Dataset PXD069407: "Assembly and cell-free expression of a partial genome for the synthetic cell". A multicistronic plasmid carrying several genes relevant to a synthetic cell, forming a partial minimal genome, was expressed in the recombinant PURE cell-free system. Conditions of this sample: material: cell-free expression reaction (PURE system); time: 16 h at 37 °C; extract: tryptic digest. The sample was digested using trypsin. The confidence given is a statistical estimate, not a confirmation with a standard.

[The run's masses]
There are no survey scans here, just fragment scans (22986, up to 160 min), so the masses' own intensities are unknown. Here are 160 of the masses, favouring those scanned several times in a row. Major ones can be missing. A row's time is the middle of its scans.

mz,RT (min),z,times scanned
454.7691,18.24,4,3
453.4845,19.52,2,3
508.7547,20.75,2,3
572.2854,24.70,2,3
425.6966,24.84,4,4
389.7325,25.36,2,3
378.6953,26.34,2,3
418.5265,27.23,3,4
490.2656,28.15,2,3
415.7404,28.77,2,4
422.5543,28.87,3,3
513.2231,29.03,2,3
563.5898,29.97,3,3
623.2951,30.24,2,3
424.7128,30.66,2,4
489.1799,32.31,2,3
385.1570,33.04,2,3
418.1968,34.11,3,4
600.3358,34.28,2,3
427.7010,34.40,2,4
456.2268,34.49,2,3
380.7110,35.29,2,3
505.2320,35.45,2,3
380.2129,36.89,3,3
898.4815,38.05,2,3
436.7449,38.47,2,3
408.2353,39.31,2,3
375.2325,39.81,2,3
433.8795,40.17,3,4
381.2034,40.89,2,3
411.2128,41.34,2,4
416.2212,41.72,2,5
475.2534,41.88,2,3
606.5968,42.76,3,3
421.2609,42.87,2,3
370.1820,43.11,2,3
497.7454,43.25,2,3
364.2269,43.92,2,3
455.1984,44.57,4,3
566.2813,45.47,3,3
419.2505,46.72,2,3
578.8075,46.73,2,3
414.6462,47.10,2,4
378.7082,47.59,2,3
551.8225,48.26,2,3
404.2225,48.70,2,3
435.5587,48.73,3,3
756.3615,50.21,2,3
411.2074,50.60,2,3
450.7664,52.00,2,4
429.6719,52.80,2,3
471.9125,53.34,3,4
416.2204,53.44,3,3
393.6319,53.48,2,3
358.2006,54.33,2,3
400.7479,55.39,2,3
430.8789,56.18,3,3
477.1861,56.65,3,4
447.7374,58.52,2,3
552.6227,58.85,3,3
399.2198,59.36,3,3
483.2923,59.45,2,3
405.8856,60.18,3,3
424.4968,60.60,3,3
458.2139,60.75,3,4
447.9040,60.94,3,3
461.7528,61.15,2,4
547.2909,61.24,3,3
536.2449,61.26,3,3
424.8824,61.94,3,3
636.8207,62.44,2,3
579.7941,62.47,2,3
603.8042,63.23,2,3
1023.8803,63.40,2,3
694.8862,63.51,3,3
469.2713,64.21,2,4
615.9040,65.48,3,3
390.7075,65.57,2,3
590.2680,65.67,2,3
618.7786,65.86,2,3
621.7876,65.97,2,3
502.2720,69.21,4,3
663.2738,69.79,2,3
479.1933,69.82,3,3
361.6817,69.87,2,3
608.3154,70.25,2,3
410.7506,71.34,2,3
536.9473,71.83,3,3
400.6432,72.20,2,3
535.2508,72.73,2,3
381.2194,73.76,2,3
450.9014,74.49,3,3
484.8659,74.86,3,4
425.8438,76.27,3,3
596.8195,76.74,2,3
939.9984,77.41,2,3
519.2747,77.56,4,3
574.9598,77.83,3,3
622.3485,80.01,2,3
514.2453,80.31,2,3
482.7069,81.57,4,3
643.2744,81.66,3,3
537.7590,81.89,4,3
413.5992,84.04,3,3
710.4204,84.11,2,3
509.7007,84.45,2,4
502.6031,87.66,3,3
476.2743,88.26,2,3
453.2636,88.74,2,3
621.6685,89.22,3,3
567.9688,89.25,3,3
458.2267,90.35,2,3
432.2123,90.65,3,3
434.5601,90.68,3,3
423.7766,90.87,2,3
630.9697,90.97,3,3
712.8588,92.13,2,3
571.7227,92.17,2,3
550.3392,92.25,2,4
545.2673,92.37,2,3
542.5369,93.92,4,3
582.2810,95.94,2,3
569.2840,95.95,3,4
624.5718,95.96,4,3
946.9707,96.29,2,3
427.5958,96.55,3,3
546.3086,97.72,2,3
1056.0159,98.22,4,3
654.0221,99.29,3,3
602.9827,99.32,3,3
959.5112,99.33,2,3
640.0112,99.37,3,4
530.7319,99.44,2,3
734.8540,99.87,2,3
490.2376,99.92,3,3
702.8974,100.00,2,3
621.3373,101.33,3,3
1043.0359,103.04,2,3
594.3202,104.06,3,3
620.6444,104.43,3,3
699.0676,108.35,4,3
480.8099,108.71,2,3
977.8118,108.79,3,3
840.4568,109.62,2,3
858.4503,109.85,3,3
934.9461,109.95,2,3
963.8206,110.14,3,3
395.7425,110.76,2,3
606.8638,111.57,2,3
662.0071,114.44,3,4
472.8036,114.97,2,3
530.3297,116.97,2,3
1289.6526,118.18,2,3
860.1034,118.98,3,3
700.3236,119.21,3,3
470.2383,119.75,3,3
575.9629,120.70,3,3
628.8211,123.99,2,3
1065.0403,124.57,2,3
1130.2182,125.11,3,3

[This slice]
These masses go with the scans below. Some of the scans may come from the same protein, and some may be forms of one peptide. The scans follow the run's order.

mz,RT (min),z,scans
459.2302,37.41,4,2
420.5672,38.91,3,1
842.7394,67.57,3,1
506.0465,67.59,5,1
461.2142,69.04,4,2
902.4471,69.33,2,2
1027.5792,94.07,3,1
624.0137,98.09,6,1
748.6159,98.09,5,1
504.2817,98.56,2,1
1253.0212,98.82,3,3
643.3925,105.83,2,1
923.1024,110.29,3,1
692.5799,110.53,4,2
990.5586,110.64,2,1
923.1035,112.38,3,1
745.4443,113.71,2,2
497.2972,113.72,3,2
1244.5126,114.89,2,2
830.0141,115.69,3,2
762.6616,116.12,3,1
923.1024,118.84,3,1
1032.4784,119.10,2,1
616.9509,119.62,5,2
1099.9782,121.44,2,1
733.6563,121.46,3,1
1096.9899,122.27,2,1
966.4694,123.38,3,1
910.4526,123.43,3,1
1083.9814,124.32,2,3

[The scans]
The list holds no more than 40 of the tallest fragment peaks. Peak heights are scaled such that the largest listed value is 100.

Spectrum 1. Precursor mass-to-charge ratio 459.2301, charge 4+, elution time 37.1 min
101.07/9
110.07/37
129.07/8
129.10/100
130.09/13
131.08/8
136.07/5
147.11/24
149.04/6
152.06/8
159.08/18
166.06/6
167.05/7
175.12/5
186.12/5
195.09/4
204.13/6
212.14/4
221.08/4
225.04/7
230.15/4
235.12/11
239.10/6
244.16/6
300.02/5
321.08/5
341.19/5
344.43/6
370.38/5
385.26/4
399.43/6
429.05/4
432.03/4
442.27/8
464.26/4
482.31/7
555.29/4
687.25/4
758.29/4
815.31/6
Fragment ions:
y1 +K: 147.11
y2 +G: 204.13
y3 +H: 341.19
b2 +TK: 230.15
b4 +PH: 464.26
y1-H2O: 129.10
y1-NH3: 130.09
y2-H2O: 186.12
b2-H2O: 212.14
H immonium: 110.07
Best hit: TKPHVNVGTIGHVDHGK with a calcium ion in place of two protons (+37.947 Da) (unlocalised)
Reliability: possible
Runners-up: n/a
Source protein: Elongation factor Tu 1 (tufA, P0CE47, Escherichia coli), if the peptide is right

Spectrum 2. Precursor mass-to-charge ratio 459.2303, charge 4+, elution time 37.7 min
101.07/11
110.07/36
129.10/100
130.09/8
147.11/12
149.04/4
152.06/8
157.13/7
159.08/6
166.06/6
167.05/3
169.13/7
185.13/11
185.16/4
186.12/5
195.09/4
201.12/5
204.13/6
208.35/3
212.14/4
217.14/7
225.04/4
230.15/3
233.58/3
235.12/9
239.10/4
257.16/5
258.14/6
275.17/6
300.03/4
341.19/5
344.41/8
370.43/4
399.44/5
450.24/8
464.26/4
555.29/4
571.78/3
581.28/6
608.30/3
Fragment ions: -
Best hit: none found

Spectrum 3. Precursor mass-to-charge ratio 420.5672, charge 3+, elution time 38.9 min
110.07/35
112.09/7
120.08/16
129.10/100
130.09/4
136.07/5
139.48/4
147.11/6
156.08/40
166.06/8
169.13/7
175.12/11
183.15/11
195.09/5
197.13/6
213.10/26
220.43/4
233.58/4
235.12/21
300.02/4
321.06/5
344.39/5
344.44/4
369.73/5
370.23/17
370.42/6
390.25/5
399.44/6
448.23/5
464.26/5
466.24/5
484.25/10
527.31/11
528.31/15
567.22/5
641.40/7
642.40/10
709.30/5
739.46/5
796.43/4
Fragment ions:
y1 +H: 156.08
y2 +G: 213.10
y5 +GTI: 484.25
y8 +VNV: 796.43
b4: 464.26
y2-H2O: 195.09
y5-H2O: 466.24
int(PHVN): 448.23
H immonium: 110.07
Best hit: TKPHVNVGTIGH
Reliability: likely
Runners-up: n/a
Source protein: Elongation factor Tu 1 (tufA, P0CE47, Escherichia coli), if the peptide is right

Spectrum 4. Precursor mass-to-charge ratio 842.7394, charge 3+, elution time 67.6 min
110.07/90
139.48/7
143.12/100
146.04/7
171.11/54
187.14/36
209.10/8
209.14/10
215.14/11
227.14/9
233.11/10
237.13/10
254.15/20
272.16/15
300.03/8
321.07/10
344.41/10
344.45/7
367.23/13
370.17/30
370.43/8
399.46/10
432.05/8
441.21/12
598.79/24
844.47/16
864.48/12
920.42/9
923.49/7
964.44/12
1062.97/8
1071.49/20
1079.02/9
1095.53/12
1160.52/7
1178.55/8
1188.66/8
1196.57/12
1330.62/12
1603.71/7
Fragment ions:
y2 +VD: 233.11
y3 +H: 370.17
y4 +A: 441.21
y9: 1095.53
y10 +T: 1196.57
y10^2+: 598.79
y13 +EYD: 1603.71
y15^2+ +HV: 920.42
y18^2+ +NTS: 1071.49
y20^2+ +TI: 1178.55
b2 +GI: 171.11
b3 +T: 272.16
b9: 923.49
b12 +EYD: 1330.62
b19^2+: 1079.02
y18-NH3^2+: 1062.97
b3-H2O: 254.15
b4-H2O: 367.23
a2: 143.12
int(IT-CO): 187.14
int(AH): 209.10
int(HV-CO): 209.14
int(IT): 215.14
int(HV): 237.13
H immonium: 110.07
Best hit: GITINTSHVEYDTPTRHYAHVD
Reliability: probable
Runners-up: n/a
Source protein: Elongation factor Tu 1 (tufA, P0CE47, Escherichia coli)

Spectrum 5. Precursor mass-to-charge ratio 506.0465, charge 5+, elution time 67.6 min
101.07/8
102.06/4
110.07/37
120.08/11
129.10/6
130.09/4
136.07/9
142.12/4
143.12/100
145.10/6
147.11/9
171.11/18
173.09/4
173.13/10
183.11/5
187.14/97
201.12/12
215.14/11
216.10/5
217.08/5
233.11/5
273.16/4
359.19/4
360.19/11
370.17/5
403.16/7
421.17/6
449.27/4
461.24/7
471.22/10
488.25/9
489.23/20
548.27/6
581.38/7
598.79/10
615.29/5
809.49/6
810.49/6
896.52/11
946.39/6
Same neutral mass as scan 4, in a different charge state and at about the same time. Recurring here: that scan's b2, y2, y3 and y10^2+.
Fragment ions:
y2 +VD: 233.11
y3 +H: 370.17
y9^2+: 548.27
y10^2+ +T: 598.79
b2 +GI: 171.11
a2: 143.12
E immonium: 102.06
H immonium: 110.07
Y immonium: 136.07
Best hit: GITINTSHVEYDTPTRHYAHVD
Reliability: possible
Runners-up: n/a
Source protein: Elongation factor Tu 1 (tufA, P0CE47, Escherichia coli), if the peptide is right

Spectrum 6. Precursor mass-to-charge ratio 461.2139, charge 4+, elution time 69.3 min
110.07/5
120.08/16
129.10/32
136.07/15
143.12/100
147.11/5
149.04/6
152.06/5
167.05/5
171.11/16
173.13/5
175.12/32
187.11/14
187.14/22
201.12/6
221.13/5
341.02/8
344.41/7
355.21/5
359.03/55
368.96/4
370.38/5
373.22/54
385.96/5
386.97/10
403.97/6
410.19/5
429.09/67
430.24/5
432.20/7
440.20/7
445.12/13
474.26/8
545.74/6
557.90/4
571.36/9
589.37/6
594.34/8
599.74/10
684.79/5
Fragment ions:
y1 +R: 175.12
y3 +PT: 373.22
y3^2+: 187.11
y4 +T: 474.26
b2 +GI: 171.11
b10^2+: 545.74
b12^2+ +YD: 684.79
y3-H2O: 355.21
a2: 143.12
H immonium: 110.07
Y immonium: 136.07
Best hit: GITINTSHVEYDTPTR plus a calcium ion in place of two protons (+37.947 Da), site not determined
Reliability: possible
Runners-up: n/a
Source protein: Elongation factor Tu 1 (tufA, P0CE47, Escherichia coli), if the peptide is right

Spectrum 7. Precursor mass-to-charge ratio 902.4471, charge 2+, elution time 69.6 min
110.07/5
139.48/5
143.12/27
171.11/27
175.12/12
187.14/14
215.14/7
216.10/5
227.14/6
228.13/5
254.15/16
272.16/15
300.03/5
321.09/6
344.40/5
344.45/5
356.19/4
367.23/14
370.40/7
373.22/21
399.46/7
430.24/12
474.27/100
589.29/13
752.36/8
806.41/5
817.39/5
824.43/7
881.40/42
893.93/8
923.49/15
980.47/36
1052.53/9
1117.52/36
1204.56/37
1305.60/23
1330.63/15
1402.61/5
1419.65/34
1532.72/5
Compared with scan 4, this peptide measures about 722.32 Da lighter. The peaks in common include scan 4's b2, b3, b9 and b12. Shifted by that mass, divided by the ion's charge: scan 4's y9 to 373.22 (y3 here), y10 to 474.27 (y4 here), y13 to 881.40 (y7 here), y20^2+ to 817.39 (y14^2+ here).
Fragment ions:
y1 +R: 175.12
y3 +PT: 373.22
y4 +T: 474.27
y5 +D: 589.29
y6 +Y: 752.36
y7 +E: 881.40
y8 +V: 980.47
y9 +H: 1117.52
y10 +S: 1204.56
y11 +T: 1305.60
y12 +N: 1419.65
y13 +I: 1532.72
y14^2+ +T: 817.39
b2 +GI: 171.11
b3 +T: 272.16
b8: 824.43
b9 +V: 923.49
b10 +E: 1052.53
b12 +YD: 1330.63
y3-NH3: 356.19
y12-NH3: 1402.61
b3-H2O: 254.15
b4-H2O: 367.23
b8-H2O: 806.41
a2: 143.12
prec-NH3^2+: 893.93
int(IT-CO): 187.14
int(IT): 215.14
int(NT): 216.10
int(IN): 228.13
H immonium: 110.07
Best hit: GITINTSHVEYDTPTR
Reliability: confident
Runners-up: n/a
Source protein: Elongation factor Tu 1 (tufA, P0CE47, Escherichia coli)

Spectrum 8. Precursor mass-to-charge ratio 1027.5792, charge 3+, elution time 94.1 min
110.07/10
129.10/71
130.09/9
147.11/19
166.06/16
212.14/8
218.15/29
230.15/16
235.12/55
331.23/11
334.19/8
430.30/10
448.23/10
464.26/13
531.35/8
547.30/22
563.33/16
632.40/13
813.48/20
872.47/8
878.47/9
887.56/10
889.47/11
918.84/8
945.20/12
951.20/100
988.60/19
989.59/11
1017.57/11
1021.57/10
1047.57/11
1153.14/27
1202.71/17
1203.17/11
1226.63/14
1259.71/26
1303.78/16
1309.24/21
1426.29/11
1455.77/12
Fragment ions:
y1 +K: 147.11
y2 +A: 218.15
y3 +L: 331.23
y4 +V: 430.30
y5 +T: 531.35
y6 +T: 632.40
y9 +AAI: 887.56
y10 +T: 988.60
y13 +TTL: 1303.78
y16^2+ +HGK: 813.48
y20^2+: 1017.57
y23^2+ +GTI: 1153.14
y25^2+ +NV: 1259.71
y26^2+ +V: 1309.24
y27^3+ +H: 918.84
y28^2+ +P: 1426.29
y28^3+: 951.20
b2 +TK: 230.15
b4 +PH: 464.26
b5 +V: 563.33
b14: 1455.77
b17^2+ +HGK: 889.47
y1-H2O: 129.10
y1-NH3: 130.09
b2-H2O: 212.14
prec-H2O^3+: 1021.57
int(PH): 235.12
int(PHV): 334.19
int(PHVN): 448.23
int(PHVNV): 547.30
H immonium: 110.07
Best hit: TKPHVNVGTIGHVDHGKTTLTAAITTVLAK
Reliability: confident
Runners-up: n/a
Source protein: Elongation factor Tu 1 (tufA, P0CE47, Escherichia coli)

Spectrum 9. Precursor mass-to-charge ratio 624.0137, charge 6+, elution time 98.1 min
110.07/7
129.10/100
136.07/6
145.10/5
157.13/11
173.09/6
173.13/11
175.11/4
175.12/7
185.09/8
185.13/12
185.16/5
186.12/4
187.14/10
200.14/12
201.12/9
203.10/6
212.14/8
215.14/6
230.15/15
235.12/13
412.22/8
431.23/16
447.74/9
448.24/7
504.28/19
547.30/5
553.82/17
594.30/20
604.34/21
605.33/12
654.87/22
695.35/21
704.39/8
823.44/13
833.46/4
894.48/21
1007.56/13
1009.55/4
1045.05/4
Fragment ions:
y1 +R: 175.12
y5: 431.23
y6 +Y: 594.30
y7 +T: 695.35
y8 +K: 823.44
y8^2+: 412.22
y9 +A: 894.48
y9^2+: 447.74
y10 +L: 1007.56
y10^2+: 504.28
y11^2+ +V: 553.82
y12^2+ +T: 604.34
y13^2+ +T: 654.87
b2 +TK: 230.15
b8: 833.46
b2-H2O: 212.14
int(TA-CO): 145.10
int(AI-CO): 157.13
int(TA): 173.09
int(TV-CO): 173.13
int(TT-CO): 175.11
int(TT-H2O): 185.09
int(AI): 185.13
int(TI-CO): 187.14
int(AK): 200.14
int(TV): 201.12
int(TT): 203.10
int(TI): 215.14
int(PH): 235.12
int(PHVNV): 547.30
H immonium: 110.07
Y immonium: 136.07
Best hit: TKPHVNVGTIGHVD[-18.0106]HGKTTLTAAITTVLAKTYGGAAR
Reliability: unlikely
Runners-up: TKPHVNVGT[-18.0106]IGHVDHGKTTLTAAITTVLAKTYGGAAR, unlikely; TKPHVNVGTIGHVDHGKT[-18.0106]TLTAAITTVLAKTYGGAAR, unlikely; TKPHVNVGTIGHVDHGKTT[-18.0106]LTAAITTVLAKTYGGAAR, unlikely
Source protein: Elongation factor Tu 1 (tufA, P0CE47, Escherichia coli), if the peptide is right

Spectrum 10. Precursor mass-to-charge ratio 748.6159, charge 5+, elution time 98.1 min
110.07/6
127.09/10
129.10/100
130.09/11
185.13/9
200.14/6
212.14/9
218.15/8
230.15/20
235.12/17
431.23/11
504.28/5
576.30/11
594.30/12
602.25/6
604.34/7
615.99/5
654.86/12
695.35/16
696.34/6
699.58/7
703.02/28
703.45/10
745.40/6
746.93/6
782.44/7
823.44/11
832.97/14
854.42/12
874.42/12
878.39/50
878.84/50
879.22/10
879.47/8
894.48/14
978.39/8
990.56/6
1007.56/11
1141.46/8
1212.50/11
Fragment ions:
y5: 431.23
y6 +Y: 594.30
y7 +T: 695.35
y8 +K: 823.44
y9 +A: 894.48
y10 +L: 1007.56
y10^2+: 504.28
y12^2+ +TV: 604.34
y13^2+ +T: 654.86
y15^2+ +AI: 746.93
y16^2+ +A: 782.44
y17^2+ +T: 832.97
y20^2+ +TTL: 990.56
b2 +TK: 230.15
b2-H2O: 212.14
H immonium: 110.07
Best hit: TKPHVNVGTIGHVD[-18.0106]HGKTTLTAAITTVLAKTYGGAAR
Reliability: unlikely
Runners-up: TKPHVNVGT[-18.0106]IGHVDHGKTTLTAAITTVLAKTYGGAAR, unlikely
Source protein: Elongation factor Tu 1 (tufA, P0CE47, Escherichia coli), if the peptide is right

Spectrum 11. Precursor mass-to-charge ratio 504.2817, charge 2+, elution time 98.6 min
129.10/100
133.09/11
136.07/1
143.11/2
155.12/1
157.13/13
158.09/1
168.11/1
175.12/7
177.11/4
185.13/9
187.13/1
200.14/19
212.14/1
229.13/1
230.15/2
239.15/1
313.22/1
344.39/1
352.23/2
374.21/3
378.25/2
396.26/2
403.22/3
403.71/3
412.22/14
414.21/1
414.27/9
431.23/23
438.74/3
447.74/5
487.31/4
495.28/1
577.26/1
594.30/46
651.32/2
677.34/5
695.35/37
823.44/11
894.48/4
Fragment ions:
y1 +R: 175.12
y4 +GAA: 374.21
y5 +G: 431.23
y6 +Y: 594.30
y7 +T: 695.35
y8 +K: 823.44
y8^2+: 412.22
y9 +A: 894.48
y9^2+: 447.74
b2 +LA: 185.13
b3 +K: 313.22
b4 +T: 414.27
y1-NH3: 158.09
y2-NH3: 229.13
y5-NH3: 414.21
y7-H2O: 677.34
y8-H2O^2+: 403.22
y8-NH3^2+: 403.71
y9-H2O^2+: 438.74
b4-H2O: 396.26
a2: 157.13
prec-H2O^2+: 495.28
int(AK): 200.14
int(KT-H2O): 212.14
int(KT): 230.15
Y immonium: 136.07
Best hit: LAKTYGGAAR
Reliability: probable
Runners-up: n/a
Source protein: Elongation factor Tu 1 (tufA, P0CE47, Escherichia coli)

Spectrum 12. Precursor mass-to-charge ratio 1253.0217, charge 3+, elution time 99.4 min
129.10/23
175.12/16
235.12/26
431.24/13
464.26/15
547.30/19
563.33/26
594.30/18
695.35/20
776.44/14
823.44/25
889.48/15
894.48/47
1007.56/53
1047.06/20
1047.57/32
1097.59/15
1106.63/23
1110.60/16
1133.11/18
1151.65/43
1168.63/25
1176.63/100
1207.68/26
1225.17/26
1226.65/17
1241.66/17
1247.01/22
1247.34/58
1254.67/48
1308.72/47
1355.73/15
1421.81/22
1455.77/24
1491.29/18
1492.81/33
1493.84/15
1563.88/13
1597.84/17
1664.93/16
Compared with scan 8, the neutral mass is about 676.33 Da heavier. The peaks in common include that scan's b4, b5, b14 and b17^2+. Shifted by that mass: that scan's y1 to 823.44 (y8 here), y2 to 894.48 (y9 here), y3 to 1007.56 (y10 here), y4 to 1106.63 (y11 here), y5 to 1207.68 (y12 here).
Fragment ions:
y1 +R: 175.12
y5: 431.24
y6 +Y: 594.30
y7 +T: 695.35
y8 +K: 823.44
y9 +A: 894.48
y10 +L: 1007.56
y11 +V: 1106.63
y12 +T: 1207.68
y13 +T: 1308.72
y14 +I: 1421.81
y16 +AA: 1563.88
y17 +T: 1664.93
y23^2+: 1151.65
y27^2+: 1355.73
b4: 464.26
b5 +V: 563.33
b7 +NV: 776.44
b14: 1455.77
b17^2+ +HGK: 889.48
b20^2+ +TTL: 1047.06
b21^2+ +T: 1097.59
b22^2+ +A: 1133.11
b23^2+ +A: 1168.63
b24^2+ +I: 1225.17
prec-H2O^3+: 1247.01
prec-NH3^3+: 1247.34
int(PH): 235.12
int(PHVNV): 547.30
b20^2+ iso1: 1047.57
Best hit: TKPHVNVGTIGHVDHGKTTLTAAITTVLAKTYGGAAR
Reliability: confident
Runners-up: n/a
Source protein: Elongation factor Tu 1 (tufA, P0CE47, Escherichia coli)

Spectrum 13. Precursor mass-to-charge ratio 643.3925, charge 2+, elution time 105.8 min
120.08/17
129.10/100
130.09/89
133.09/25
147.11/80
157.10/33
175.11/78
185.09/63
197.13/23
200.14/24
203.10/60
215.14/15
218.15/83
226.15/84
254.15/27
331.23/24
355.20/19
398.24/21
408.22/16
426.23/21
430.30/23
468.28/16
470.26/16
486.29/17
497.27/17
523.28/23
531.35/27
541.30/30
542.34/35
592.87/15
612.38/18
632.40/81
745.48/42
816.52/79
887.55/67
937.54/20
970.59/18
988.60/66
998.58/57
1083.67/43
Against scan 8, the neutral mass is about 1794.95 Da lighter. The peaks in common include scan 8's y1, y2, y3, y4, y5, y6 and y9.
Fragment ions:
y1 +K: 147.11
y2 +A: 218.15
y3 +L: 331.23
y4 +V: 430.30
y5 +T: 531.35
y6 +T: 632.40
y7 +I: 745.48
y8 +A: 816.52
y9 +A: 887.55
y10 +T[-18.0106]: 970.59
y11 +L: 1083.67
y11^2+: 542.34
y12^2+ +T: 592.87
b2 +TT: 203.10
b5 +LT[-18.0106]A: 470.26
b6 +A: 541.30
y1-H2O: 129.10
y1-NH3: 130.09
y2-H2O: 200.14
b2-H2O: 185.09
b6-H2O: 523.28
b10-H2O: 937.54
a2: 175.11
int(LT[-18.0106]): 197.13
int(TL): 215.14
Best hit: TTLT[-18.0106]AAITTVLAK
Reliability: likely
Runners-up: n/a
Source protein: Elongation factor Tu 1 (tufA, P0CE47, Escherichia coli), if the peptide is right

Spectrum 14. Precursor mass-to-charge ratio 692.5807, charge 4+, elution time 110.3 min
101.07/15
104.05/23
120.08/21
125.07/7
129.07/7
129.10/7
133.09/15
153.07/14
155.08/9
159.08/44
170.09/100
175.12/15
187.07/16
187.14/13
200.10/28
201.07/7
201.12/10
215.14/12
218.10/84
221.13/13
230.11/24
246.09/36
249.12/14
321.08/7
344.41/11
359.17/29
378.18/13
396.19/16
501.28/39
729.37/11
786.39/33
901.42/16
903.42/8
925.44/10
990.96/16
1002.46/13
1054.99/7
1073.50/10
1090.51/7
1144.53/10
Fragment ions:
y1 +R: 175.12
y4 +PQT: 501.28
y6 +PM: 729.37
y7 +G: 786.39
y8 +D: 901.42
y9 +T: 1002.46
y10 +A: 1073.50
y11 +A: 1144.53
y18^2+: 925.44
y19^2+ +M: 990.96
y20^2+ +Q: 1054.99
y21^2+ +A: 1090.51
b2 +NM: 246.09
b3 +I: 359.17
a2: 218.10
int(GA): 129.07
int(GP): 155.08
int(TG): 159.08
int(IT-CO): 187.14
int(AQ): 200.10
int(IT): 215.14
int(QT): 230.11
Q immonium: 101.07
M immonium: 104.05
Best hit: NMITGAAQMDGAILVVAATDGPMPQTR and a potassium ion in place of a proton (+37.956 Da), position not fixed by the fragments
Reliability: probable
Runners-up: n/a
Source protein: Elongation factor Tu 1 (tufA, P0CE47, Escherichia coli)

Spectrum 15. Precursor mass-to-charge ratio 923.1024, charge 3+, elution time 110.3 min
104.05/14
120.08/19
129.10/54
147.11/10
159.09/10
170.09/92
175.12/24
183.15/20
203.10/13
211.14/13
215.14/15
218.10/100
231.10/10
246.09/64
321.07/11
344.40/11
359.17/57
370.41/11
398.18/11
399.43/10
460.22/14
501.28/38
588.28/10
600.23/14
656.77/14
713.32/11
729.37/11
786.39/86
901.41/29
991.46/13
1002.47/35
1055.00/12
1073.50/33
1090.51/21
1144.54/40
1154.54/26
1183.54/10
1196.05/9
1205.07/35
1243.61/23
The same neutral mass as scan 14, in a different charge state and at about the same time. A modification may sit on another residue here, which would move the fragments between the two sites. Shared peaks include scan 14's y6, y7, y8, y9, y10, y11, y20^2+ and y21^2+.
Fragment ions:
y1 +R: 175.12
y4 +PQT: 501.28
y6 +PM: 729.37
y7 +G: 786.39
y8 +D: 901.41
y9 +T: 1002.47
y10 +A: 1073.50
y11 +A: 1144.54
y12 +V: 1243.61
y20^2+: 1055.00
y21^2+ +A: 1090.51
y23^2+ +GA: 1154.54
y24^2+ +T: 1205.07
b2 +NM: 246.09
b3 +I: 359.17
b4 +T: 460.22
b6 +GA: 588.28
y24-H2O^2+: 1196.05
a2: 218.10
int(IT): 215.14
M immonium: 104.05
Best hit: NMITGAAQMDGAILVVAATDGPMPQTR with a calcium ion in place of two protons (+37.947 Da) (unlocalised)
Reliability: probable
Runners-up: n/a
Source protein: Elongation factor Tu 1 (tufA, P0CE47, Escherichia coli)

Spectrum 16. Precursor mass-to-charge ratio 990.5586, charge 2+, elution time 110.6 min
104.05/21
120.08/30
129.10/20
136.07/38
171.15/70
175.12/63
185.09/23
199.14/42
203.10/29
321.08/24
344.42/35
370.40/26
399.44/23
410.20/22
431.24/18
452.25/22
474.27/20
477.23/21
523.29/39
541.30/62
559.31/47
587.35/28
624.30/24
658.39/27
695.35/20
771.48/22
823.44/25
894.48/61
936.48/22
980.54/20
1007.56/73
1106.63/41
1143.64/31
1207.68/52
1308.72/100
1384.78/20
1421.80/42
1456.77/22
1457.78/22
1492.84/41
Compared with scan 11, this peptide measures about 972.55 Da heavier. The peaks in common include scan 11's y1, y5, y7, y8 and y9.
Fragment ions:
y1 +R: 175.12
y5: 431.24
y7 +TY: 695.35
y8 +K: 823.44
y9 +A: 894.48
y10 +L: 1007.56
y11 +V: 1106.63
y12 +T: 1207.68
y13 +T: 1308.72
y14 +I: 1421.80
y15 +A: 1492.84
b2 +TT: 203.10
b6: 559.31
b2-H2O: 185.09
b6-H2O: 541.30
Y immonium: 136.07
Best hit: TTLTAAITTVLAKTYGGAAR
Reliability: confident
Runners-up: n/a
Source protein: Elongation factor Tu 1 (tufA, P0CE47, Escherichia coli)

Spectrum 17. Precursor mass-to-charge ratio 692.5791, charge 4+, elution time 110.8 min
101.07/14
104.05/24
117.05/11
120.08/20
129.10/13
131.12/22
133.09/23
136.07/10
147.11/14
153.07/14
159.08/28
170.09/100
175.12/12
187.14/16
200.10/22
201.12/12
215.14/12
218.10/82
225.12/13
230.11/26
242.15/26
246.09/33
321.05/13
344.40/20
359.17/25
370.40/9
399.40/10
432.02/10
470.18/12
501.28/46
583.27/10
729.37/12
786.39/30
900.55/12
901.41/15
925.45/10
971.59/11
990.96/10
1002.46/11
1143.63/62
Fragment ions:
y1 +R: 175.12
y4 +PQT: 501.28
y6 +PM: 729.37
y7 +G: 786.39
y8 +D: 901.41
y9 +T: 1002.46
y18^2+: 925.45
y19^2+ +M: 990.96
b2 +NM: 246.09
b3 +I: 359.17
a2: 218.10
int(GAA): 200.10
int(TGA): 230.11
int(GAI): 242.15
Q immonium: 101.07
M immonium: 104.05
Best hit: NMITGAAQMDGAILVVAATDGPMPQTR + a calcium ion in place of two protons (+37.947 Da) (site open)
Reliability: possible
Runners-up: n/a
Source protein: Elongation factor Tu 1 (tufA, P0CE47, Escherichia coli), if the peptide is right

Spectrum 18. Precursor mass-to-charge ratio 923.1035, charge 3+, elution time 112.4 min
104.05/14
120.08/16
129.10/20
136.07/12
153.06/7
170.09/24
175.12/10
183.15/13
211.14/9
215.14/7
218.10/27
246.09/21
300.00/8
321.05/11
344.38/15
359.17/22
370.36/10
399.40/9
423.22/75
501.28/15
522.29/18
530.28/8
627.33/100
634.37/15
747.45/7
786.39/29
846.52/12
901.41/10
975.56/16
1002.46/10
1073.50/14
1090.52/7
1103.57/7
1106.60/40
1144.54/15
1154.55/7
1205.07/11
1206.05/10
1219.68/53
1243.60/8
Fragment ions:
y1 +R: 175.12
y4 +PQT: 501.28
y7 +GPM: 786.39
y8 +D: 901.41
y9 +T: 1002.46
y10 +A: 1073.50
y11 +A: 1144.54
y12 +V: 1243.60
y21^2+: 1090.52
y23^2+ +GA: 1154.55
y24^2+ +T: 1205.07
b2 +NM: 246.09
b3 +I: 359.17
a2: 218.10
M immonium: 104.05
Best hit: NMITGAAQMDGAILVVAATDGPMPQTR plus a potassium ion in place of a proton (+37.956 Da), site not determined
Reliability: possible
Runners-up: n/a
Source protein: Elongation factor Tu 1 (tufA, P0CE47, Escherichia coli), if the peptide is right

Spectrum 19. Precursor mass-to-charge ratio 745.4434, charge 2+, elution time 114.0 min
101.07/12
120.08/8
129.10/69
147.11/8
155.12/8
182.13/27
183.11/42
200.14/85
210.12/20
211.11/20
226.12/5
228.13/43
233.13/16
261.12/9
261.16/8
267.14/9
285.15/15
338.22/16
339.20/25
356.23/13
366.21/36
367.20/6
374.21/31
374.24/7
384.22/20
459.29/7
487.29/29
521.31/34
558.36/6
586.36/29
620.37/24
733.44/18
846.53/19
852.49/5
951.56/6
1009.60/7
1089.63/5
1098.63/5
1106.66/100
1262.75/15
Fragment ions:
y1 +K: 147.11
y2 +N: 261.16
y3 +L: 374.24
y4 +F: 521.31
y5 +V: 620.37
y8 +YII: 1009.60
y9 +P: 1106.66
y11 +GV: 1262.75
b2 +QV: 228.13
b3 +G: 285.15
b4 +V: 384.22
y1-H2O: 129.10
y3-H2O: 356.23
y9-NH3: 1089.63
b2-H2O: 210.12
b2-NH3: 211.11
b3-H2O: 267.14
b4-H2O: 366.21
b8-H2O: 852.49
b9-H2O: 951.56
b10-H2O: 1098.63
a1: 101.07
a2: 200.14
int(PY-CO): 233.13
int(PY): 261.12
int(PYI): 374.21
int(PYII): 487.29
int(PYIIV): 586.36
F immonium: 120.08
Best hit: QVGVPYIIVFLNK
Reliability: confident
Runners-up: n/a
Source protein: Elongation factor Tu 1 (tufA, P0CE47, Escherichia coli)

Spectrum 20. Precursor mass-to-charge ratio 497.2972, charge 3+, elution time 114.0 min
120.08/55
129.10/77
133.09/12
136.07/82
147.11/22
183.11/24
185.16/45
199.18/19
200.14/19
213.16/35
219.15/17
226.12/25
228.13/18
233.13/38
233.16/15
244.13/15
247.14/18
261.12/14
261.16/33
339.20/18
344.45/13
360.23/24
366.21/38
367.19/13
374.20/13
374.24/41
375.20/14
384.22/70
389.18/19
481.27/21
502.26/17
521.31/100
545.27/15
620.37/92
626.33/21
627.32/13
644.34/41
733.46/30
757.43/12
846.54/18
Same neutral mass as scan 19, in a different charge state and at about the same time. The peaks in common include that scan's b2, b4, y1, y2, y4 and y5.
Fragment ions:
y1 +K: 147.11
y2 +N: 261.16
y4 +FL: 521.31
y5 +V: 620.37
y6 +I: 733.46
y7 +I: 846.54
b2 +QV: 228.13
b4 +GV: 384.22
b5 +P: 481.27
b6 +Y: 644.34
b7 +I: 757.43
y1-H2O: 129.10
y2-NH3: 244.13
b4-H2O: 366.21
b4-NH3: 367.19
b6-H2O: 626.33
b6-NH3: 627.32
a2: 200.14
int(IV-CO): 185.16
int(IV): 213.16
int(VF-CO): 219.15
int(PY-CO): 233.13
int(VF): 247.14
int(PY): 261.12
int(IVF): 360.23
int(PYI): 374.20
int(FLN): 375.20
F immonium: 120.08
Y immonium: 136.07
Best hit: QVGVPYIIVFLNK
Reliability: confident
Runners-up: n/a
Source protein: Elongation factor Tu 1 (tufA, P0CE47, Escherichia coli)

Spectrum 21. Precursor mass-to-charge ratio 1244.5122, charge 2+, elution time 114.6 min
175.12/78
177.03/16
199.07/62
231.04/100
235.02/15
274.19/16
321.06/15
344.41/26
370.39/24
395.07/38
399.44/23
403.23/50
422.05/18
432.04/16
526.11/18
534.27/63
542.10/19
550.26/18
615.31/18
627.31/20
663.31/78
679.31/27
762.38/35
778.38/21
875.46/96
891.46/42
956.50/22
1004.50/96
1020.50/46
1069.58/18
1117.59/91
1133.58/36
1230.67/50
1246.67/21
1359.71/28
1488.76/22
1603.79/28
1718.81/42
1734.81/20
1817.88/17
Fragment ions:
y1 +R: 175.12
y2 +V: 274.19
y3 +E: 403.23
y4 +M: 534.27
y5 +E: 663.31
y6 +V: 762.38
y7 +L: 875.46
y8 +E: 1004.50
y9 +L: 1117.59
y10 +L: 1230.67
y11 +E: 1359.71
y12 +E: 1488.76
y13 +D: 1603.79
y14 +D: 1718.81
y15 +V: 1817.88
Best hit: C[+305.0682]DM[+15.9949]VDDEELLELVEMEVR
Reliability: probable
Runners-up: n/a
Source protein: Elongation factor Tu 1 (tufA, P0CE47, Escherichia coli)

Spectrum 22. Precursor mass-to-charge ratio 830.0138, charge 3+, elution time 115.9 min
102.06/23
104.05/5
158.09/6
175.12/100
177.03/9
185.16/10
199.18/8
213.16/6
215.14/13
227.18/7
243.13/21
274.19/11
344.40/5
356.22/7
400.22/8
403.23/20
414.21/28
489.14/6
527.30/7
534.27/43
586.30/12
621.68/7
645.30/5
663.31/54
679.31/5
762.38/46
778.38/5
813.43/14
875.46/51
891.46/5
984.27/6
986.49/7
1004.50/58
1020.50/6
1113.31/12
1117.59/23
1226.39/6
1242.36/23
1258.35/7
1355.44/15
Same neutral mass as scan 21, in a different charge state. Recurring here: scan 21's y2, y3, y4, y5, y6, y7, y8 and y9.
Fragment ions:
y1 +R: 175.12
y2 +V: 274.19
y3 +E: 403.23
y4 +M: 534.27
y5 +E: 663.31
y6 +V: 762.38
y7 +L: 875.46
y8 +E: 1004.50
y9 +L: 1117.59
b8: 1258.35
y1-NH3: 158.09
y5-H2O: 645.30
y8-H2O: 986.49
int(LV-CO): 185.16
int(LL-CO): 199.18
int(LV): 213.16
int(EL-CO): 215.14
int(LL): 227.18
int(EL): 243.13
int(ELL): 356.22
int(DDEE): 489.14
E immonium: 102.06
M immonium: 104.05
Best hit: C[+305.0682]DM[+15.9949]VDDEELLELVEMEVR
Reliability: probable
Runners-up: n/a
Source protein: Elongation factor Tu 1 (tufA, P0CE47, Escherichia coli)

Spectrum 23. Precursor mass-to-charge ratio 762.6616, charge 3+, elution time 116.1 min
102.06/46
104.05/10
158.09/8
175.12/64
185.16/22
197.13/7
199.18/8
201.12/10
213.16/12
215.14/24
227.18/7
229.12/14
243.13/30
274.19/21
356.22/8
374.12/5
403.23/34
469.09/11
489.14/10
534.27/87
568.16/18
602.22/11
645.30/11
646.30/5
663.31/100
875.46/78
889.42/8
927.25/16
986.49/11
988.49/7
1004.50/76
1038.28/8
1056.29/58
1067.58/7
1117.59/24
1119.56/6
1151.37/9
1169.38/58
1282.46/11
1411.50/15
Relative to scan 21, the neutral mass is about 202.05 Da lighter. The peaks in common include scan 21's y1, y2, y3, y4, y5, y7, y8 and y9.
Fragment ions:
y1 +R: 175.12
y2 +V: 274.19
y3 +E: 403.23
y4 +M: 534.27
y5 +E: 663.31
y7 +LV: 875.46
y8 +E: 1004.50
y9 +L: 1117.59
b3 +C[+119.0041]DM: 469.09
b4 +V: 568.16
b7 +DDE: 927.25
b8 +E: 1056.29
b9 +L: 1169.38
b10 +L: 1282.46
b11 +E: 1411.50
y1-NH3: 158.09
y5-H2O: 645.30
y8-H2O: 986.49
b8-H2O: 1038.28
b9-H2O: 1151.37
int(LV-CO): 185.16
int(LL-CO): 199.18
int(VE-CO): 201.12
int(LV): 213.16
int(EL-CO): 215.14
int(LL): 227.18
int(VE): 229.12
int(EL): 243.13
int(ELL): 356.22
int(DEE): 374.12
int(DDEE): 489.14
E immonium: 102.06
M immonium: 104.05
Best hit: C[+119.0041]DMVDDEELLELVEMEVR
Reliability: probable
Runners-up: n/a
Source protein: Elongation factor Tu 1 (tufA, P0CE47, Escherichia coli)

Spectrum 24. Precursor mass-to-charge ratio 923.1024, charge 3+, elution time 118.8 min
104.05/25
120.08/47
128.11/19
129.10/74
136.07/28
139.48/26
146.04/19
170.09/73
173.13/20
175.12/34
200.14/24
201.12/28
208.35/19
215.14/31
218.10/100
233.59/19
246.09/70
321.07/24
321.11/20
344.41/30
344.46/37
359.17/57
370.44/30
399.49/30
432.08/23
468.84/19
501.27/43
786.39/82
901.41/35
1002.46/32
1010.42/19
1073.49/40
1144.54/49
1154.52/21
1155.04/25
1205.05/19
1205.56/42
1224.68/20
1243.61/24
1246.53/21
Fragment ions:
y1 +R: 175.12
y4 +PQT: 501.27
y7 +GPM: 786.39
y8 +D: 901.41
y9 +T: 1002.46
y10 +A: 1073.49
y11 +A: 1144.54
y12 +V: 1243.61
y23^2+: 1154.52
y24^2+ +T: 1205.05
b2 +NM: 246.09
b3 +I: 359.17
a2: 218.10
int(IT): 215.14
M immonium: 104.05
y24^2+ iso1: 1205.56
Best hit: NMITGAAQMDGAILVVAATDGPMPQTR with a calcium ion in place of two protons (+37.947 Da); the site is not settled
Reliability: possible
Runners-up: n/a
Source protein: Elongation factor Tu 1 (tufA, P0CE47, Escherichia coli), if the peptide is right

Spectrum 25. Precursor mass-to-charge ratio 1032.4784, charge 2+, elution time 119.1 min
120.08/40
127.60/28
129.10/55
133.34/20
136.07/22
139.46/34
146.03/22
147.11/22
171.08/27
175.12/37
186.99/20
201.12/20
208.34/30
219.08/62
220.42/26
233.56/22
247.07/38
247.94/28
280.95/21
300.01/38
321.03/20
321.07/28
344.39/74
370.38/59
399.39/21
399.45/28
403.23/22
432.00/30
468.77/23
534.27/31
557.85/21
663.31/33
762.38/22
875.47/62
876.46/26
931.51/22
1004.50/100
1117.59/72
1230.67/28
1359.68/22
Compared with scan 23, this peptide measures about 222.02 Da lighter. The peaks in common include scan 23's y1, y3, y4, y5, y7, y8 and y9.
Fragment ions:
y1 +R: 175.12
y3 +EV: 403.23
y4 +M: 534.27
y5 +E: 663.31
y6 +V: 762.38
y7 +L: 875.47
y8 +E: 1004.50
y9 +L: 1117.59
y10 +L: 1230.67
b2 +DM: 247.07
a2: 219.08
Best hit: DMVDDEELLELVEMEVR
Reliability: confident
Runners-up: n/a
Source protein: Elongation factor Tu 1 (tufA, P0CE47, Escherichia coli)

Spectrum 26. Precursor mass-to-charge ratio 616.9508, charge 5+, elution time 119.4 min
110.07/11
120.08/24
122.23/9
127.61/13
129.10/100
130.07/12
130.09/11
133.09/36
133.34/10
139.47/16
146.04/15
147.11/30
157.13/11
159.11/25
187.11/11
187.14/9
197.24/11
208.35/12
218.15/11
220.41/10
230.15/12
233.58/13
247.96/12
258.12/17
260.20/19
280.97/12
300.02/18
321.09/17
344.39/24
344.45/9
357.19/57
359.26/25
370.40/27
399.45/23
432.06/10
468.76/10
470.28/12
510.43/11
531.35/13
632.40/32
The same neutral mass as scan 8, in a different charge state, but 25 min later. The peaks in common include that scan's b2, y1, y2, y5 and y6.
Fragment ions:
y1 +K: 147.11
y2 +A: 218.15
y5 +TVL: 531.35
y6 +T: 632.40
b2 +TK: 230.15
y1-H2O: 129.10
y1-NH3: 130.09
H immonium: 110.07
Best hit: TKPHVNVGTIGHVDHGKTTLTAAITTVLAK
Reliability: possible
Runners-up: n/a
Source protein: Elongation factor Tu 1 (tufA, P0CE47, Escherichia coli), if the peptide is right

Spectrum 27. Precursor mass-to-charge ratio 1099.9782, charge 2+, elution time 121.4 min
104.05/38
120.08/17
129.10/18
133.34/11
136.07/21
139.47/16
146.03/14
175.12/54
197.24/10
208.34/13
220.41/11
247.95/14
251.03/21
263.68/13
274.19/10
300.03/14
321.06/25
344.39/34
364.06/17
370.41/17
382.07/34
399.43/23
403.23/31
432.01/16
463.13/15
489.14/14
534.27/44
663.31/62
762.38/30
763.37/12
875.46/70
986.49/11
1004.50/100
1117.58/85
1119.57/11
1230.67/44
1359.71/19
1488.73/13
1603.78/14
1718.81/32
Compared with scan 23, the neutral mass is about 87.02 Da lighter. The peaks in common include that scan's y1, y2, y3, y4, y5, y7, y8 and y9. Shifted by that mass: that scan's b3 to 382.07.
Fragment ions:
y1 +R: 175.12
y2 +V: 274.19
y3 +E: 403.23
y4 +M: 534.27
y5 +E: 663.31
y6 +V: 762.38
y7 +L: 875.46
y8 +E: 1004.50
y9 +L: 1117.58
y10 +L: 1230.67
y11 +E: 1359.71
y13 +DE: 1603.78
y14 +D: 1718.81
b2 +C[+31.9898]D: 251.03
b3 +M: 382.07
y8-H2O: 986.49
b3-H2O: 364.06
b4-H2O: 463.13
int(DDEE): 489.14
M immonium: 104.05
Best hit: C[+31.9898]DMVDDEELLELVEMEVR
Reliability: probable
Runners-up: n/a
Source protein: Elongation factor Tu 1 (tufA, P0CE47, Escherichia coli)

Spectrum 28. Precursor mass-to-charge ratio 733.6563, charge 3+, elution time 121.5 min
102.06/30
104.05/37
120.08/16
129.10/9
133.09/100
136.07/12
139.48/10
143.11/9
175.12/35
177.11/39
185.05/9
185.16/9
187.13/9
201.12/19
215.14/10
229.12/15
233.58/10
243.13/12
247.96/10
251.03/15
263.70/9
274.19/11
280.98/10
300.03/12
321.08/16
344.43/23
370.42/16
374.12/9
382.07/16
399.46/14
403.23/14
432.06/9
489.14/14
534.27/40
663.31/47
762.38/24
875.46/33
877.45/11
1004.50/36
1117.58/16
The same neutral mass as scan 27, at another charge and at about the same time. Recurring here: scan 27's y2, y3, y4, y5, y6, y7, y8 and y9.
Fragment ions:
y1 +R: 175.12
y2 +V: 274.19
y3 +E: 403.23
y4 +M: 534.27
y5 +E: 663.31
y6 +V: 762.38
y7 +L: 875.46
y8 +E: 1004.50
y9 +L: 1117.58
b2 +C[+31.9898]D: 251.03
b3 +M: 382.07
int(VE-CO): 201.12
int(EL-CO): 215.14
int(VE): 229.12
int(EL): 243.13
int(DEE): 374.12
int(DDEE): 489.14
E immonium: 102.06
M immonium: 104.05
Best hit: C[+31.9898]DMVDDEELLELVEMEVR
Reliability: probable
Runners-up: n/a
Source protein: Elongation factor Tu 1 (tufA, P0CE47, Escherichia coli)

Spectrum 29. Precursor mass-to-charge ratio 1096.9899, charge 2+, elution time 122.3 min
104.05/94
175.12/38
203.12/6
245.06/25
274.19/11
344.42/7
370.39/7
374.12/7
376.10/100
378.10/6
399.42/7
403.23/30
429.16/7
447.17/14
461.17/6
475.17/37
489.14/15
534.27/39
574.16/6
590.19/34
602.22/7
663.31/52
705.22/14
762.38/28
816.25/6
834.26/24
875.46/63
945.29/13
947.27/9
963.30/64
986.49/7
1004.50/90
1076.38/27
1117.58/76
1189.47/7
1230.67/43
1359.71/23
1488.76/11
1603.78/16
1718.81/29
Compared with scan 27, this peptide measures about 5.98 Da lighter. Shared peaks include that scan's y6, y7, y8, y9, y10, y11, y13 and y14. Shifted by that mass: that scan's b2 to 245.06, b3 to 376.10.
Fragment ions:
y1 +R: 175.12
y2 +V: 274.19
y3 +E: 403.23
y4 +M: 534.27
y5 +E: 663.31
y6 +V: 762.38
y7 +L: 875.46
y8 +E: 1004.50
y9 +L: 1117.58
y10 +L: 1230.67
y11 +E: 1359.71
y12 +E: 1488.76
y13 +D: 1603.78
y14 +D: 1718.81
b2 +[+26.0157]-CD: 245.06
b3 +M: 376.10
b4 +V: 475.17
b5 +D: 590.19
b6 +D: 705.22
b7 +E: 834.26
b8 +E: 963.30
b9 +L: 1076.38
b10 +L: 1189.47
y8-H2O: 986.49
b7-H2O: 816.25
b8-H2O: 945.29
a4: 447.17
int(DEE): 374.12
int(DMVD): 461.17
int(DDEE): 489.14
M immonium: 104.05
Best hit: [+26.0157]-CDMVDDEELLELVEMEVR
Reliability: probable
Runners-up: n/a
Source protein: Elongation factor Tu 1 (tufA, P0CE47, Escherichia coli)

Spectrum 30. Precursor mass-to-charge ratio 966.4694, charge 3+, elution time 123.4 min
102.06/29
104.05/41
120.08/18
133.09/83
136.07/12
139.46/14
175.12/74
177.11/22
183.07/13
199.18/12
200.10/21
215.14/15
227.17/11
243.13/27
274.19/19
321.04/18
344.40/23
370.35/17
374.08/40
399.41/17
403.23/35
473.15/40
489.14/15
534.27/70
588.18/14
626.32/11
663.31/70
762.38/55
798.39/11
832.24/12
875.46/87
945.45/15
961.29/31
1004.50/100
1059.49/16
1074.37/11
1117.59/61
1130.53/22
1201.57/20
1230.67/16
Against scan 22, this peptide measures about 409.37 Da heavier. Recurring here: that scan's y2, y3, y4, y5, y6, y7, y8 and y9.
Fragment ions:
y1 +R: 175.12
y2 +V: 274.19
y3 +E: 403.23
y4 +M: 534.27
y5 +E: 663.31
y6 +V: 762.38
y7 +L: 875.46
y8 +E: 1004.50
y9 +L: 1117.59
y10 +L: 1230.67
int(LL-CO): 199.18
int(EL-CO): 215.14
int(LL): 227.17
int(EL): 243.13
int(DDEE): 489.14
E immonium: 102.06
M immonium: 104.05
F immonium: 120.08
Best hit: IVFLNKCDM[+15.9949]VDDEELLELVEMEVR
Reliability: probable
Runners-up: n/a
Source protein: Elongation factor Tu 1 (tufA, P0CE47, Escherichia coli)

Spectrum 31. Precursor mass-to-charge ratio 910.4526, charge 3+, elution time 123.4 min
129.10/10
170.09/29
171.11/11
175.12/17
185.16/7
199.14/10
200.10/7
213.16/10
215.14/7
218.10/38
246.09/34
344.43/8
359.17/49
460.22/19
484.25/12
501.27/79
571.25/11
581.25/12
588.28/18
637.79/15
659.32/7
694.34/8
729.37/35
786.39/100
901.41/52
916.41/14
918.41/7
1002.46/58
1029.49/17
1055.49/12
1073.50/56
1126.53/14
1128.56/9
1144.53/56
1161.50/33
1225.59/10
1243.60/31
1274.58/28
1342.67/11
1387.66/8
Against scan 15, this peptide measures about 37.95 Da lighter. Recurring here: that scan's y4, y6, y7, y8, y9, y10, y11 and y12.
Fragment ions:
y1 +R: 175.12
y4 +PQT: 501.27
y6 +PM: 729.37
y7 +G: 786.39
y8 +D: 901.41
y9 +T: 1002.46
y10 +A: 1073.50
y11 +A: 1144.53
y12 +V: 1243.60
y13 +V: 1342.67
b2 +NM: 246.09
b3 +I: 359.17
b4 +T: 460.22
b6 +GA: 588.28
b7 +A: 659.32
b9 +QM: 918.41
b12 +DGA: 1161.50
b13 +I: 1274.58
b14 +L: 1387.66
y4-NH3: 484.25
y10-H2O: 1055.49
y11-H2O: 1126.53
y12-H2O: 1225.59
b6-NH3: 571.25
a2: 218.10
int(VA): 171.11
int(LV-CO): 185.16
int(VV): 199.14
int(AQ): 200.10
int(LV): 213.16
int(IT): 215.14
Best hit: NMITGAAQMDGAILVVAATDGPMPQTR
Reliability: confident
Runners-up: n/a
Source protein: Elongation factor Tu 1 (tufA, P0CE47, Escherichia coli)

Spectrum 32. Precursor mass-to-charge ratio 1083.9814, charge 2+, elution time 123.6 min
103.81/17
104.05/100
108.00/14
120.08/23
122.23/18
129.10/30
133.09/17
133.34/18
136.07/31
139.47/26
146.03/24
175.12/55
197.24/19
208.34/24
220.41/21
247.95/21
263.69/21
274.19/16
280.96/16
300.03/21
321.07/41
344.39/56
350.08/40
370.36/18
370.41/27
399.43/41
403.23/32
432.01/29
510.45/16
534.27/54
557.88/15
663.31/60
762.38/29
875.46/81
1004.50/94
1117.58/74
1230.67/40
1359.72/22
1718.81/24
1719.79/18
Against scan 29, this peptide measures about 26.02 Da lighter. The peaks in common include scan 29's y5, y6, y7, y8, y9, y10, y11 and y14. Shifted by that mass: scan 29's b3 to 350.08.
Fragment ions:
y1 +R: 175.12
y2 +V: 274.19
y3 +E: 403.23
y4 +M: 534.27
y5 +E: 663.31
y6 +V: 762.38
y7 +L: 875.46
y8 +E: 1004.50
y9 +L: 1117.58
y10 +L: 1230.67
y11 +E: 1359.72
y14 +DDE: 1718.81
b3 +CDM: 350.08
M immonium: 104.05
Best hit: CDMVDDEELLELVEMEVR
Reliability: confident
Runners-up: n/a
Source protein: Elongation factor Tu 1 (tufA, P0CE47, Escherichia coli)

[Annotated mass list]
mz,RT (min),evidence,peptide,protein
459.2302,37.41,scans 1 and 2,TKPHVNVGTIGHVDHGK with a calcium ion in place of two protons (+37.947 Da) (unlocalised) (only a guess),"tufA, if the peptide is right"
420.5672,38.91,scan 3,TKPHVNVGTIGH (uncertain),"tufA, if the peptide is right"
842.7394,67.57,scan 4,GITINTSHVEYDTPTRHYAHVD,tufA
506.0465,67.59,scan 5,GITINTSHVEYDTPTRHYAHVD (uncertain),"tufA, if the peptide is right"
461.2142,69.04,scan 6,"GITINTSHVEYDTPTR and a calcium ion in place of two protons (+37.947 Da), position not fixed by the fragments (only a guess)","tufA, if the peptide is right"
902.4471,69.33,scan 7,GITINTSHVEYDTPTR,tufA
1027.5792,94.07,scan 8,TKPHVNVGTIGHVDHGKTTLTAAITTVLAK,tufA
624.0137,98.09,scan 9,TKPHVNVGTIGHVD[-18.0106]HGKTTLTAAITTVLAKTYGGAAR (only a guess),"tufA, if the peptide is right"
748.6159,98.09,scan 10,TKPHVNVGTIGHVD[-18.0106]HGKTTLTAAITTVLAKTYGGAAR (only a guess),"tufA, if the peptide is right"
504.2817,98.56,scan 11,LAKTYGGAAR,tufA
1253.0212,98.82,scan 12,TKPHVNVGTIGHVDHGKTTLTAAITTVLAKTYGGAAR,tufA
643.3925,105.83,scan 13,TTLT[-18.0106]AAITTVLAK (uncertain),"tufA, if the peptide is right"
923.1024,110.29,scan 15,NMITGAAQMDGAILVVAATDGPMPQTR with a calcium ion in place of two protons (+37.947 Da); the site is not settled,tufA
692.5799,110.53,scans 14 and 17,"NMITGAAQMDGAILVVAATDGPMPQTR plus a potassium ion in place of a proton (+37.956 Da), site not determined",tufA
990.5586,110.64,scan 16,TTLTAAITTVLAKTYGGAAR,tufA
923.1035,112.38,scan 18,NMITGAAQMDGAILVVAATDGPMPQTR with a potassium ion in place of a proton (+37.956 Da) (unlocalised) (only a guess),"tufA, if the peptide is right"
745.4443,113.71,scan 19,QVGVPYIIVFLNK,tufA
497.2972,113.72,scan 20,QVGVPYIIVFLNK,tufA
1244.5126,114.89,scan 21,C[+305.0682]DM[+15.9949]VDDEELLELVEMEVR,tufA
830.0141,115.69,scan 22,C[+305.0682]DM[+15.9949]VDDEELLELVEMEVR,tufA
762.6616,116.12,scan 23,C[+119.0041]DMVDDEELLELVEMEVR,tufA
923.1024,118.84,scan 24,NMITGAAQMDGAILVVAATDGPMPQTR with a calcium ion in place of two protons (+37.947 Da); the site is not settled (only a guess),"tufA, if the peptide is right"
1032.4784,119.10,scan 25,DMVDDEELLELVEMEVR,tufA
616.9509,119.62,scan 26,TKPHVNVGTIGHVDHGKTTLTAAITTVLAK (uncertain),"tufA, if the peptide is right"
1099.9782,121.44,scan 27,C[+31.9898]DMVDDEELLELVEMEVR,tufA
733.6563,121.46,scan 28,C[+31.9898]DMVDDEELLELVEMEVR,tufA
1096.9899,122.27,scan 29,[+26.0157]-CDMVDDEELLELVEMEVR,tufA
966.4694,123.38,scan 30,IVFLNKCDM[+15.9949]VDDEELLELVEMEVR,tufA
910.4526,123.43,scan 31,NMITGAAQMDGAILVVAATDGPMPQTR,tufA
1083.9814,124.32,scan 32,CDMVDDEELLELVEMEVR,tufA

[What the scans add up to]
- Scans 4, 7, 8, 11, 12, 14, 15, 16, 19, 20, 21, 22, 23, 25, 27, 28, 29, 30, 31 and 32: 11 peptides of Elongation factor Tu 1 (tufA, P0CE47, Escherichia coli). These scans cover residues 9-45, 60-81, 91-117 and 125-155 of its 394 residues. Scans 1, 3, 5, 6, 9, 10, 13, 17, 18, 24 and 26 may belong here too.